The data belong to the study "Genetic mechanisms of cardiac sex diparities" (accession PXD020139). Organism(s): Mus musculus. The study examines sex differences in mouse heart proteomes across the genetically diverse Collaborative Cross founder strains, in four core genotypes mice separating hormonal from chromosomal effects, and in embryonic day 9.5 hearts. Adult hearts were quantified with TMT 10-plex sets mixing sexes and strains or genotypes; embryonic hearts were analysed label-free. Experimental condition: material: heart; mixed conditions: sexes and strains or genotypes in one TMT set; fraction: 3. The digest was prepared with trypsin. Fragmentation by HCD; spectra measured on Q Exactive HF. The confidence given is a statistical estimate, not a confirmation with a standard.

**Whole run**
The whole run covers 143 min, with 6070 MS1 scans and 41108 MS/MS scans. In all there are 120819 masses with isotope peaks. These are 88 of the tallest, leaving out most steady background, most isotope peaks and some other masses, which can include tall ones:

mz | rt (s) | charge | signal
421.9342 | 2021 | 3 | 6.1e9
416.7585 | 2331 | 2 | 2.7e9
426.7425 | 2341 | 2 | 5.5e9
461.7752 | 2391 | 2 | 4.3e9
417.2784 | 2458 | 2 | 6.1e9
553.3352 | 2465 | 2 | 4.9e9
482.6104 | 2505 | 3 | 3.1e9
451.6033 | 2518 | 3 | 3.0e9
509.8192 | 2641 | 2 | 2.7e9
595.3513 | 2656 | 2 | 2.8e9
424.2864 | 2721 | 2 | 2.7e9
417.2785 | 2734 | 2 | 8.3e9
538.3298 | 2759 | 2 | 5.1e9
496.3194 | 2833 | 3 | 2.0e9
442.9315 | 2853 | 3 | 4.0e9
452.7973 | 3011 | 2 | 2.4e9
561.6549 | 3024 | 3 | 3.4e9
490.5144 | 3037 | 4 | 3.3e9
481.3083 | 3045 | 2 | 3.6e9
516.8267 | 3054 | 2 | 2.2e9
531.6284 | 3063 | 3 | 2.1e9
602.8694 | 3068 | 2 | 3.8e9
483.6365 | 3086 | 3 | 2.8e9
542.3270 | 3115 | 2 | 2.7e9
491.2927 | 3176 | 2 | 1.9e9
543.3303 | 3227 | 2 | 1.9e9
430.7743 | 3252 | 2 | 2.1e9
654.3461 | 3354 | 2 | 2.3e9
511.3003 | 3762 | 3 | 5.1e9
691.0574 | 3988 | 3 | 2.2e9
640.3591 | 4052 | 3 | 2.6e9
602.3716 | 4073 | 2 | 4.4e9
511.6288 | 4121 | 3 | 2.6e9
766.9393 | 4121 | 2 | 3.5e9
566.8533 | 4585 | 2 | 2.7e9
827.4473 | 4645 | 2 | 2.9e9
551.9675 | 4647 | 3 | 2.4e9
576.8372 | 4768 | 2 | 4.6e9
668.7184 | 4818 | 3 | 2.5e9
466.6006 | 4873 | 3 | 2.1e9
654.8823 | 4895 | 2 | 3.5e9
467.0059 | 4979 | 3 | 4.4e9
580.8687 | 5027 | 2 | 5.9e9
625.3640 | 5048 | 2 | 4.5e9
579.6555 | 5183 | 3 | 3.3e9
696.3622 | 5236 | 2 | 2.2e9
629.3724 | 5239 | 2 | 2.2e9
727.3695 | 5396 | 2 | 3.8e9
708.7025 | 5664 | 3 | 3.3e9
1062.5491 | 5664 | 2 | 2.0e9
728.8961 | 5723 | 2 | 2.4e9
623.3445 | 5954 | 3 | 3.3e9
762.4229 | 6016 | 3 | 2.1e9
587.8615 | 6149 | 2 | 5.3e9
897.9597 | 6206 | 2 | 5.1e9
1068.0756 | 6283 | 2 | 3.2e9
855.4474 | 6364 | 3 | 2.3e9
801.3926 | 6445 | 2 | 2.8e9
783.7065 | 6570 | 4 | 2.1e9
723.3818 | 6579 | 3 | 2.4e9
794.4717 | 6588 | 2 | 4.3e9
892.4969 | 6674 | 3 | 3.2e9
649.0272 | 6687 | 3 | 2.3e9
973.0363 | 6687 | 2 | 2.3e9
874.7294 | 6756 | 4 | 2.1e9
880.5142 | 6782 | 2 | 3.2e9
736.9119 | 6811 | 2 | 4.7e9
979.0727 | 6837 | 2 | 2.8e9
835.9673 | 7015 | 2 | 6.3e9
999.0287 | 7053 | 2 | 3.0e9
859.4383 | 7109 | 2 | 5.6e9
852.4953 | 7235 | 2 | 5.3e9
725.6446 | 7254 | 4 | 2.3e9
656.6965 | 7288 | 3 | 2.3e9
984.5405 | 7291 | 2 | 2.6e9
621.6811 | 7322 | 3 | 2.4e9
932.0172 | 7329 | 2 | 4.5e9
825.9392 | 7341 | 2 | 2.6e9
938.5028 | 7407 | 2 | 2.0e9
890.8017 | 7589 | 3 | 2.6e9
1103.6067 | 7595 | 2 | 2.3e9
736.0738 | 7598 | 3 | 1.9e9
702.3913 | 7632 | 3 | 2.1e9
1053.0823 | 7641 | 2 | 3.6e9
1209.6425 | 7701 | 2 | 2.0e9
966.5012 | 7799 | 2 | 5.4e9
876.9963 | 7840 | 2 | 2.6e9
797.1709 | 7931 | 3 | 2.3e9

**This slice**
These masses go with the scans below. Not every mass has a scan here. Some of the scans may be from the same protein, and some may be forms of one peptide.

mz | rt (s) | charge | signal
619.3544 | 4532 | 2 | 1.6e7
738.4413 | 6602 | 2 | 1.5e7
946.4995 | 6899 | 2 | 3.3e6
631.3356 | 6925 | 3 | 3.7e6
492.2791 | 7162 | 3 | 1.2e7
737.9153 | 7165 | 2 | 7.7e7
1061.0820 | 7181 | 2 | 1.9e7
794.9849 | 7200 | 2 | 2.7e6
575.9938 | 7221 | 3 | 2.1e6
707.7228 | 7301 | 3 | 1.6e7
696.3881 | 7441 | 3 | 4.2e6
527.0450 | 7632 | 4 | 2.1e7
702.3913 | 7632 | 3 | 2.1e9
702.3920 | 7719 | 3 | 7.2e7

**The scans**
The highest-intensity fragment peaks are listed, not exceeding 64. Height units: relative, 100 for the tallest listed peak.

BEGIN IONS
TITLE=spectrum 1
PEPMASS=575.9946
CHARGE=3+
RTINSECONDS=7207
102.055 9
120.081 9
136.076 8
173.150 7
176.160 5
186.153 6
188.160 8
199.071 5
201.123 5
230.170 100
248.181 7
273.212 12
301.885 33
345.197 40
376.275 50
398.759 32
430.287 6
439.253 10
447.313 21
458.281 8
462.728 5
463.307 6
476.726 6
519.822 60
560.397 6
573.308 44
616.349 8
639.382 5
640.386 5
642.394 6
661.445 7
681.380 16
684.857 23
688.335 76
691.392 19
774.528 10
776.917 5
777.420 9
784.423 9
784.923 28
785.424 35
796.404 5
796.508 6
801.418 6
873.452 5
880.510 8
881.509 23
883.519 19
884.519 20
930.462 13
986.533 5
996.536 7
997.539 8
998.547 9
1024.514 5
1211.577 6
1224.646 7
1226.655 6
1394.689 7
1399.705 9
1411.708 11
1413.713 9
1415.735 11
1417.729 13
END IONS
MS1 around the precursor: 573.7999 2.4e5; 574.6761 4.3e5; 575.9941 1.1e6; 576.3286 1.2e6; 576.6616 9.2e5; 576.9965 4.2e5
Top hit: unidentified

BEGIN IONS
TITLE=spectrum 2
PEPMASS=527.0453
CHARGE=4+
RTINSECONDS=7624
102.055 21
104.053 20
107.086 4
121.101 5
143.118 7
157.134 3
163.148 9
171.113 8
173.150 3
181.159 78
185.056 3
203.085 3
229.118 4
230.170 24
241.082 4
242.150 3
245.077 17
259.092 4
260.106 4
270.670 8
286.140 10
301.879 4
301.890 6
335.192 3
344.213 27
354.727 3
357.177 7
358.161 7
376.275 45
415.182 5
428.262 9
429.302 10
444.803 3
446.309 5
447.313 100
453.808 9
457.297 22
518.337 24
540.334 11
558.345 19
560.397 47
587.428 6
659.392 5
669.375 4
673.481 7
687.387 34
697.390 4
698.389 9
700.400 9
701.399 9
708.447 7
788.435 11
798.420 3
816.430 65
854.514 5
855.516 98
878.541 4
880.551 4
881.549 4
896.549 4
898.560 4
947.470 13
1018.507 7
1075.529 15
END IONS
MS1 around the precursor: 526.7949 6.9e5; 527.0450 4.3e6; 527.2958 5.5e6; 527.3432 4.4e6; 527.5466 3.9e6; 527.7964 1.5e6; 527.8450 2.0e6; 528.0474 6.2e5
Top hit: (tmt)-NLTEEMAGLDEIIAK(tmt) (99%)
Source protein: Myosin-6 (Myh6, Q02566)
What each peak is:
y2: 447.313
b5: 816.430
y3: 560.397
y1: 376.275
b4: 687.387
b1: 344.213
intact tag: 230.170
b2: 457.297
immonium E: 102.055
immonium M: 104.053
b3: 558.345
int DE: 245.077
b8: 1075.529
b6: 947.470
b3-18: 540.334
a5: 788.435
a2: 429.302
int GLD: 286.140
int GL: 171.113
int GL-28: 143.118
y4: 673.481
b7: 1018.507
int AGLD: 357.177
int LDE: 358.161
int GLDE: 415.182
a4: 659.392
int EE: 259.092
int LD: 229.118
int EE-18: 241.082
int MAG: 260.106
b4-18: 669.375
int AGL: 242.150
int MA: 203.085
b5-18: 798.420

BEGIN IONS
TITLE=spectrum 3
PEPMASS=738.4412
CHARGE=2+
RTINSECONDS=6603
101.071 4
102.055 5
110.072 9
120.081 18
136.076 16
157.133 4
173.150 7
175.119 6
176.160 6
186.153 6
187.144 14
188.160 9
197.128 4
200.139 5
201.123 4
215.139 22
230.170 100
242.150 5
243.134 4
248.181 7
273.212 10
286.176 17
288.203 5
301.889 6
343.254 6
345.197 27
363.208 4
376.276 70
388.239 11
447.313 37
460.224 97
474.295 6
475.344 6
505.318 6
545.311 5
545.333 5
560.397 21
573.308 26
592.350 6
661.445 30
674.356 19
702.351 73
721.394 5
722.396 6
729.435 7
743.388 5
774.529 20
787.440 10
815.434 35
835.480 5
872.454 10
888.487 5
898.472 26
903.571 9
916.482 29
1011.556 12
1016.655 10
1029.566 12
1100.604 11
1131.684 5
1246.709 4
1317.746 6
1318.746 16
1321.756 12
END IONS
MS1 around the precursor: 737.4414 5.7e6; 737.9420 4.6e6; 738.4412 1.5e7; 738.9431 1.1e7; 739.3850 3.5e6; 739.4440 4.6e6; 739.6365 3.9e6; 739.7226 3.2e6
Top hit: (tmt)-DDLELTLAK(tmt) (99%)
Source protein: Myosin-6 (Myh6, Q02566) (or a close relative)
What each peak is:
intact tag: 230.170
b2: 460.224
b4: 702.351
y1: 376.276
y2: 447.313
b5: 815.434
y4: 661.445
b6: 916.482
b1: 345.197
b6-18: 898.472
b3: 573.308
int LT: 215.139
y3: 560.397
y5: 774.529
a4: 674.356
int TLA: 286.176
int LT-28: 187.144
b7: 1029.566
b7-18: 1011.556
b8: 1100.604
y7: 1016.655
a5: 787.440
y6: 903.571
p-18^2: 729.435
a6: 888.487
immonium E: 102.055
y8: 1131.684
a3: 545.311
int LE: 243.134
int LT-18: 197.128

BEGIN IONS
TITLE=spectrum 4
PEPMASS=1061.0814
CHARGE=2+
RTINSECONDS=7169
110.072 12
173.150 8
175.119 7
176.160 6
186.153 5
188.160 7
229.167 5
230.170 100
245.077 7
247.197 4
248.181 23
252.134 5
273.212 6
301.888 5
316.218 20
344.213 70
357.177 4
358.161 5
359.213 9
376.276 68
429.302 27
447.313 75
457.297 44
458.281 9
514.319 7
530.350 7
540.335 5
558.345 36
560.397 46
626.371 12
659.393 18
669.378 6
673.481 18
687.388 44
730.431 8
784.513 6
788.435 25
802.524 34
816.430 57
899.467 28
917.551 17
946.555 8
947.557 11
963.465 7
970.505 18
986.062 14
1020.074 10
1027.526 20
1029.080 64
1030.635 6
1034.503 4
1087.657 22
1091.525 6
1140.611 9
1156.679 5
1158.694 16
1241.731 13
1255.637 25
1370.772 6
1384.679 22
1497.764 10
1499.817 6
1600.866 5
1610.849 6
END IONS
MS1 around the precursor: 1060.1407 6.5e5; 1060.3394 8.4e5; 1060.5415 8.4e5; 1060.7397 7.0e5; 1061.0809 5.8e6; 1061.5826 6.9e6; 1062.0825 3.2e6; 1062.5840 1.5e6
Against scan 2, this peptide measures about 16.00 Da heavier. The peaks in common include scan 2's b2, b3, b4, b5, y1, y2, y3 and y4. Moved by the same mass: that scan's b6 to 963.465, b7 to 1034.503, b8 to 1091.525.
Top hit: (tmt)-NLTEEM(ox)AGLDEIIAK(tmt) (99%)
Source protein: Myosin-6 (Myh6, Q02566)
What each peak is:
intact tag: 230.170
y2: 447.313
b1: 344.213
y1: 376.276
p-64^2: 1029.080
b5: 816.430
y3: 560.397
b2: 457.297
b4: 687.388
b3: 558.345
y5: 802.524
b6-64: 899.467
a2: 429.302
a5: 788.435
b10-64: 1255.637
y8: 1087.657
b11-64: 1384.679
b8-64: 1027.526
a1: 316.218
y4: 673.481
b7-64: 970.505
a4: 659.393
y6: 917.551
y9: 1158.694
y10-64: 1241.731
b12-64: 1497.764
b9-64: 1140.611
a3: 530.350
b6: 963.465
int DE: 245.077
y11-64: 1370.772
y7: 1030.635
y5-18: 784.513
b4-18: 669.378
b13-64: 1610.849
b8: 1091.525
y12-64: 1499.817
int LDE: 358.161
y13-64: 1600.866
b3-18: 540.335
b7: 1034.503
int AGLD: 357.177

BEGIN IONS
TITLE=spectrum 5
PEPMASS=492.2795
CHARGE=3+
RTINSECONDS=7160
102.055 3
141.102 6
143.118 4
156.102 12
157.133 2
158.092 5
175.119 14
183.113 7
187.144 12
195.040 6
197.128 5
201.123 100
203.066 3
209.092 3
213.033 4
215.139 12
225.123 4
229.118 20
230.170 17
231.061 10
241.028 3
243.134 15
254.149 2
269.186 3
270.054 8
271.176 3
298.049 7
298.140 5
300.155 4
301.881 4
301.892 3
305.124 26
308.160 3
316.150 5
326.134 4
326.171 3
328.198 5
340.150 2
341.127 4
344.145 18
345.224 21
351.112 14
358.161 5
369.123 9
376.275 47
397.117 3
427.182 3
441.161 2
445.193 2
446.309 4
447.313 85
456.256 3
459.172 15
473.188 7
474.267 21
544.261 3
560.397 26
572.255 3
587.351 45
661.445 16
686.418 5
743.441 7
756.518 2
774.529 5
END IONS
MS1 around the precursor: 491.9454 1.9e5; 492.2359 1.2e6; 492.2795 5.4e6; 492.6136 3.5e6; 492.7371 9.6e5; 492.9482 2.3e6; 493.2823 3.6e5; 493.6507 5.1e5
Compared with scan 3, this peptide measures about 1.05 Da lighter. Shared peaks include that scan's y1, y2, y3, y4 and y5. Shifted by that mass: that scan's b1 to 344.145 (b3 here), b2 to 459.172 (b4 here), b3 to 572.255 (b5 here).
Top hit: DIDDLELTLAK(tmt) (99%)
Source protein: Myosin-6 (Myh6, Q02566) (or a close relative)
What each peak is:
a2: 201.123
y2: 447.313
y1: 376.275
y3: 560.397
b2: 229.118
b3: 344.145
intact tag: 230.170
y4: 661.445
int LE: 243.134
b4: 459.172
int LT-28: 187.144
int LT: 215.139
int DD: 231.061
int DDLE: 473.188
y5: 774.529
int DLE: 358.161
a3: 316.150
int LT-18: 197.128
int LE-18: 225.123
b3-18: 326.134
immonium E: 102.055
int DD-28: 203.066
b5: 572.255
a5: 544.261
b4-18: 441.161
int DLE-18: 340.150
y5-18: 756.518

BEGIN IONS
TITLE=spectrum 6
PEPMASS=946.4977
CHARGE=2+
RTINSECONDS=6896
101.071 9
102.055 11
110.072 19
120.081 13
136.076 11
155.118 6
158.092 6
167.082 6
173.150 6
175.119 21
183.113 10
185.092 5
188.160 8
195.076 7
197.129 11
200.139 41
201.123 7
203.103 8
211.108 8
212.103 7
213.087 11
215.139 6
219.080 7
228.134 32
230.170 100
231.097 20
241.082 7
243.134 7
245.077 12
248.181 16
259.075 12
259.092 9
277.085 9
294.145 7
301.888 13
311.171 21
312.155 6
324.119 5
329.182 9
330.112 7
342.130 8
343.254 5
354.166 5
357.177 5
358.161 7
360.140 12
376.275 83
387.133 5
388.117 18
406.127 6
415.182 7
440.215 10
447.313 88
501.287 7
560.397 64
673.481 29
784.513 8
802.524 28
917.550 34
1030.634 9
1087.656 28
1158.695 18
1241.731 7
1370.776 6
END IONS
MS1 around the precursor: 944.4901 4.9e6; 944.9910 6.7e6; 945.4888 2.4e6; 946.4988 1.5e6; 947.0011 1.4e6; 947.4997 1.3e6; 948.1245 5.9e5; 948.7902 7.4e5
Compared with scan 4, this peptide measures about 229.17 Da lighter. Recurring here: scan 4's y2, y3, y4, y5, y6, y7, y8 and y9. Shifted by that mass: that scan's b2 to 228.134, b3 to 329.182.
Top hit: NLTEEM(ox)AGLDEIIAK(tmt) (99%)
Source protein: Myosin-6 (Myh6, Q02566)
What each peak is:
intact tag: 230.170
y2: 447.313
y1: 376.275
y3: 560.397
a2: 200.139
y6: 917.550
b2: 228.134
y4: 673.481
y5: 802.524
y8: 1087.656
b3-18: 311.171
int TE: 231.097
y9: 1158.695
int EEM(ox)-18: 388.117
int DE: 245.077
int TEE: 360.140
int EM(ox)-18: 259.075
immonium E: 102.055
int TE-18: 213.087
int LT-18: 197.129
b4-18: 440.215
y7: 1030.634
b3: 329.182
int EM(ox): 277.085
int EE: 259.092
int TEE-18: 342.130
b2-17: 211.108
y5-18: 784.513
int TE-28: 203.103
int LDE: 358.161
int EI: 243.134
int EE-18: 241.082
y10-64: 1241.731
int GLDE: 415.182
int M(ox)A: 219.080
int LT: 215.139
int EEM(ox): 406.127
b3-17: 312.155
y11-64: 1370.776
int AGLD: 357.177

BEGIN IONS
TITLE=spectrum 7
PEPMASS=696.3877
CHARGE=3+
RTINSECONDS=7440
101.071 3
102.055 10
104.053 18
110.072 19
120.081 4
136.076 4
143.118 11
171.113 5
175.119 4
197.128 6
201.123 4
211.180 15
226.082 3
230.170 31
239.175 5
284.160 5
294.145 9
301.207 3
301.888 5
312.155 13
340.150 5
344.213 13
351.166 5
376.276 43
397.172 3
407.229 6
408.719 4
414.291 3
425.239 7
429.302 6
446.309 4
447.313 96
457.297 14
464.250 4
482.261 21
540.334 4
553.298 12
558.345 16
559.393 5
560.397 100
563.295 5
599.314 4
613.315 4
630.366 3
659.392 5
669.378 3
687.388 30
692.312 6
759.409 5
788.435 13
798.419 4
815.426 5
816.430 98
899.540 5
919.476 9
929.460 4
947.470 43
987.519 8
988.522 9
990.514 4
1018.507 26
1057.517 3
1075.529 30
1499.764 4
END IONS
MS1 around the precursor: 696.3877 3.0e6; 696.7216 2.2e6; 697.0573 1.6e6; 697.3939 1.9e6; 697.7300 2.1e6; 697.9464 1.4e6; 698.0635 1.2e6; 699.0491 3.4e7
Compared with scan 2, this peptide measures about 18.01 Da lighter. Recurring here: scan 2's b4, b5, b6, b7, b8, y1, y2 and y3.
Top hit: (tmt)-NLTEEMAGLD(-h2o)EIIAK(tmt) (80%); alternatively (tmt)-NLTEEMAGLDE(-h2o)IIAK(tmt) (10%)
Positional isomers that this scan does not fully resolve.
Source protein: Myosin-6 (Myh6, Q02566)
What each peak is for the first candidate:
y3: 560.397
b5: 816.430
y2: 447.313
y1: 376.276
b6: 947.470
intact tag: 230.170
b4: 687.388
b8: 1075.529
b7: 1018.507
immonium M: 104.053
b3: 558.345
b2: 457.297
b1: 344.213
a5: 788.435
int GL-28: 143.118
immonium E: 102.055
a6: 919.476
a2: 429.302
int GL: 171.113
y6: 899.540
a4: 659.392
int LD(-h2o)E: 340.150
b5-18: 798.419
b6-18: 929.460
b3-18: 540.334
a7: 990.514
b4-18: 669.378
int GLD(-h2o)E: 397.172
b8-18: 1057.517

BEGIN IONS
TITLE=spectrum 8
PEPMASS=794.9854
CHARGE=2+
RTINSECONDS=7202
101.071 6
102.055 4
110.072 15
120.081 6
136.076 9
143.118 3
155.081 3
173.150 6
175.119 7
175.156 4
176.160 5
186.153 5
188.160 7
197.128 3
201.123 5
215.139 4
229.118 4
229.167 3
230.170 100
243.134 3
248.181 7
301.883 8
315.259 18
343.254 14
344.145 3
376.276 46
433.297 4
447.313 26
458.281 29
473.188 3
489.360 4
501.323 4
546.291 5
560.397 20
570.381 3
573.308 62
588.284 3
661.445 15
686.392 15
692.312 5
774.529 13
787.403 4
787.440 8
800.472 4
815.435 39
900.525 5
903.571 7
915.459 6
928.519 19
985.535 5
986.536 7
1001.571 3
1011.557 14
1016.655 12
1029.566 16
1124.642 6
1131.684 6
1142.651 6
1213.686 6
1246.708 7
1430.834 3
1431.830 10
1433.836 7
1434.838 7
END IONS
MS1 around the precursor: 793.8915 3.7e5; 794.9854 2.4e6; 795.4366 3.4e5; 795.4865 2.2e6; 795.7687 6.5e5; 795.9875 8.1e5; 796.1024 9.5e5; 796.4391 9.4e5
Relative to scan 3, the neutral mass is about 113.09 Da heavier. The peaks in common include that scan's y1, y2, y3, y4, y5, y6, y7 and y8. Shifted by that mass: that scan's b1 to 458.281 (b2 here), b2 to 573.308 (b3 here), b3 to 686.392 (b4 here), b4 to 815.435 (b5 here), b5 to 928.519 (b6 here).
Top hit: (tmt)-IDDLELTLAK(tmt) (99%)
Source protein: Myosin-6 (Myh6, Q02566) (or a close relative)
What each peak is:
intact tag: 230.170
b3: 573.308
y1: 376.276
b5: 815.435
b2: 458.281
y2: 447.313
y3: 560.397
b6: 928.519
a1: 315.259
b7: 1029.566
y4: 661.445
b4: 686.392
b7-18: 1011.557
b1: 343.254
y5: 774.529
y7: 1016.655
a5: 787.440
y9: 1246.708
y6: 903.571
y8: 1131.684
b8: 1142.651
b9: 1213.686
b8-18: 1124.642
int DL-28: 201.123
a6: 900.525
immonium E: 102.055
int DL: 229.118
int LT: 215.139
int DDLE: 473.188
int LE: 243.134
int LT-18: 197.128
a7: 1001.571
int DDL: 344.145

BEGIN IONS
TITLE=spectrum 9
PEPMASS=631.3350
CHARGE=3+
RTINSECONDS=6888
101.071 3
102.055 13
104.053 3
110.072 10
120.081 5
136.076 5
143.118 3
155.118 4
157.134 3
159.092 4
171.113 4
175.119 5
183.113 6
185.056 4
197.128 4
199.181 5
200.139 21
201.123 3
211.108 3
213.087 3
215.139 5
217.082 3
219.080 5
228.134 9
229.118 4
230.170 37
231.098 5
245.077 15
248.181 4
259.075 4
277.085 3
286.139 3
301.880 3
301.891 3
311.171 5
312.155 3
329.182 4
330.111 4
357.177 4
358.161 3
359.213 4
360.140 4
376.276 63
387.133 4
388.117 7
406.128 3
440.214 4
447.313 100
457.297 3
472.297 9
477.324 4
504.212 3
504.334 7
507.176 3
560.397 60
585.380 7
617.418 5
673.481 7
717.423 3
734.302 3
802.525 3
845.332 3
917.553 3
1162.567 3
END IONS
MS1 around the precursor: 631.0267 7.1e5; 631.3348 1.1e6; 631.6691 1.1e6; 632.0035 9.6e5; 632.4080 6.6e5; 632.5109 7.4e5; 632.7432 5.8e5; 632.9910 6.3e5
Same neutral mass as scan 6, at another charge and at about the same time. The peaks in common include that scan's b2, b3, y1, y2, y3, y4, y5 and y6.
Top hit: NLTEEM(ox)AGLDEIIAK(tmt) (99%)
Source protein: Myosin-6 (Myh6, Q02566)
What each peak is:
y2: 447.313
y1: 376.276
y3: 560.397
intact tag: 230.170
a2: 200.139
int DE: 245.077
immonium E: 102.055
b2: 228.134
int EEM(ox)-18: 388.117
y4: 673.481
b3-18: 311.171
int LT: 215.139
int TE: 231.098
int M(ox)A: 219.080
int AGLD: 357.177
int LD: 229.118
int TEE: 360.140
int LT-18: 197.128
int EM(ox)-18: 259.075
b4-18: 440.214
int GL: 171.113
b3: 329.182
int TE-18: 213.087
int LD-28: 201.123
int GLD: 286.139
int TEEM(ox): 507.176
int EM(ox): 277.085
b6: 734.302
immonium M: 104.053
int LDE: 358.161
int GL-28: 143.118
int EEM(ox): 406.128
int DE-28: 217.082
y6: 917.553
b2-17: 211.108
b3-17: 312.155
y5: 802.525
b8-17: 845.332

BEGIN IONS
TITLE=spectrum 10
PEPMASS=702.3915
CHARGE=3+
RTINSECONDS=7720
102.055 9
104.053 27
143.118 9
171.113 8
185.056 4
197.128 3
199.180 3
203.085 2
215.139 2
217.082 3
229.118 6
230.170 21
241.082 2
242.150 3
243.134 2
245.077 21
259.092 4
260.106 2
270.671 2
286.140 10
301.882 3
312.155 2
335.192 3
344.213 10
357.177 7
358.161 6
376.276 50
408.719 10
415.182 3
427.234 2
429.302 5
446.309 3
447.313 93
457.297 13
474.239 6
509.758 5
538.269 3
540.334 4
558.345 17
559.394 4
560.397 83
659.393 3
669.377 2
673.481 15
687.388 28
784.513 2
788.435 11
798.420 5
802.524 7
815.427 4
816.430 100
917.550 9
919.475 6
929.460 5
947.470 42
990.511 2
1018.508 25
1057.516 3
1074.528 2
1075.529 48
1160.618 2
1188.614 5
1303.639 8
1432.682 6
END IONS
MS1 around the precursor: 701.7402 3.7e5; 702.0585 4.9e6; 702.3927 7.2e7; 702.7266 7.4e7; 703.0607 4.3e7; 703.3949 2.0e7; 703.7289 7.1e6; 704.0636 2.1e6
The same neutral mass as scan 2, at another charge, but 2 min later. The peaks in common include scan 2's b5, b6, b7, b8, y1, y2, y3 and y4.
Top hit: (tmt)-NLTEEMAGLDEIIAK(tmt) (99%)
Source protein: Myosin-6 (Myh6, Q02566)
What each peak is:
b5: 816.430
y2: 447.313
y3: 560.397
y1: 376.276
b8: 1075.529
b6: 947.470
b4: 687.388
immonium M: 104.053
b7: 1018.508
int DE: 245.077
intact tag: 230.170
b3: 558.345
y4: 673.481
b2: 457.297
a5: 788.435
b1: 344.213
int GLD: 286.140
immonium E: 102.055
y6: 917.550
int GL-28: 143.118
int GL: 171.113
b10: 1303.639
int AGLD: 357.177
y5: 802.524
b11: 1432.682
int LD: 229.118
int LDE: 358.161
a6: 919.475
b6-18: 929.460
b5-18: 798.420
b9: 1188.614
a2: 429.302
b3-18: 540.334
int EE: 259.092
a4: 659.393
int DE-28: 217.082
b8-18: 1057.516
int LT-18: 197.128
int AGL: 242.150
int GLDE: 415.182
int MAG: 260.106
int LT: 215.139
b4-18: 669.377
int MA: 203.085
a9: 1160.618
y5-18: 784.513
a7: 990.511
int EE-18: 241.082
int EI: 243.134

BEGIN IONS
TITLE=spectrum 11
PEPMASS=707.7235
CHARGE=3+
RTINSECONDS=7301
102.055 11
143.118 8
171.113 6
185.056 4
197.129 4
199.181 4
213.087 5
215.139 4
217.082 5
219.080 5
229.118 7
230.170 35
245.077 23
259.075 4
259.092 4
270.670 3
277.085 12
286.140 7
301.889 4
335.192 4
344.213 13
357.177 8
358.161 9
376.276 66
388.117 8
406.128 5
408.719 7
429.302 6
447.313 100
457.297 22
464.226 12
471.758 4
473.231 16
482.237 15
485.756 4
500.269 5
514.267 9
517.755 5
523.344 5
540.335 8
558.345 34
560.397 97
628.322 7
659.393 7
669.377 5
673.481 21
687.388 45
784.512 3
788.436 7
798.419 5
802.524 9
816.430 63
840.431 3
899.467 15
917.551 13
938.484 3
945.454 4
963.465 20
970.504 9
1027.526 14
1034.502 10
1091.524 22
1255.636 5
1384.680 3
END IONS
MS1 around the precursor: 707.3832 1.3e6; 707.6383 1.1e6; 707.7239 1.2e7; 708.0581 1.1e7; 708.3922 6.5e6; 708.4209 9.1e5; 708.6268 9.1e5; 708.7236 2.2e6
The same neutral mass as scan 4, at another charge, but 2 min later. Recurring here: that scan's b7, b8, y1, y2, y3, y4, y5 and y6.
Top hit: (tmt)-NLTEEM(ox)AGLDEIIAK(tmt) (99%)
Source protein: Myosin-6 (Myh6, Q02566)
What each peak is:
y2: 447.313
y3: 560.397
y1: 376.276
b5: 816.430
b4: 687.388
intact tag: 230.170
b3: 558.345
int DE: 245.077
b8: 1091.524
b2: 457.297
y4: 673.481
b6: 963.465
b6-64: 899.467
b8-64: 1027.526
b1: 344.213
y6: 917.551
int EM(ox): 277.085
immonium E: 102.055
b7: 1034.502
int LDE: 358.161
b7-64: 970.504
y5: 802.524
int EEM(ox)-18: 388.117
int GL-28: 143.118
int AGLD: 357.177
b3-18: 540.335
int GLD: 286.140
a5: 788.436
a4: 659.393
int LD: 229.118
int GL: 171.113
a2: 429.302
b5-18: 798.419
int M(ox)A: 219.080
b4-18: 669.377
int EEM(ox): 406.128
b10-64: 1255.636
int DE-28: 217.082
int EM(ox)-18: 259.075
int LT-18: 197.129
int LT: 215.139
b6-18: 945.454
int EE: 259.092
y5-18: 784.512
b11-64: 1384.680

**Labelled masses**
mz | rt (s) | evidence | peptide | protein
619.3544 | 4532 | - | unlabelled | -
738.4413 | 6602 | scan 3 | (tmt)-DDLELTLAK(tmt) | Myh6 (or a close relative)
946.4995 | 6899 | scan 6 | NLTEEM(ox)AGLDEIIAK(tmt) | Myh6
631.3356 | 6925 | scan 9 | NLTEEM(ox)AGLDEIIAK(tmt) | Myh6
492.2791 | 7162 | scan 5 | DIDDLELTLAK(tmt) | Myh6 (or a close relative)
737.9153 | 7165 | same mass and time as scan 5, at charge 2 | DIDDLELTLAK(tmt) | Myh6 (or a close relative)
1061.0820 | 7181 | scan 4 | (tmt)-NLTEEM(ox)AGLDEIIAK(tmt) | Myh6
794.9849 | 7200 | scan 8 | (tmt)-IDDLELTLAK(tmt) | Myh6 (or a close relative)
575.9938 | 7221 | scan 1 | unlabelled | -
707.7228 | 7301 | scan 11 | (tmt)-NLTEEM(ox)AGLDEIIAK(tmt) | Myh6
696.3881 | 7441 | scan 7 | (tmt)-NLTEEMAGLD(-h2o)EIIAK(tmt) (site uncertain) | Myh6
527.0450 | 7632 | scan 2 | (tmt)-NLTEEMAGLDEIIAK(tmt) | Myh6
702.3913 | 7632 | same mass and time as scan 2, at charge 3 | (tmt)-NLTEEMAGLDEIIAK(tmt) | Myh6
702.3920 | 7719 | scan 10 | (tmt)-NLTEEMAGLDEIIAK(tmt) | Myh6

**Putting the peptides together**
- Scans 2, 3, 4, 5, 6, 7, 8, 9, 10 and 11: 4 peptides of Myosin-6 (Myh6, Q02566). These scans cover residues 955-965 and 979-993 of its 1938 residues. 3 of the peptides could also come from a close relative.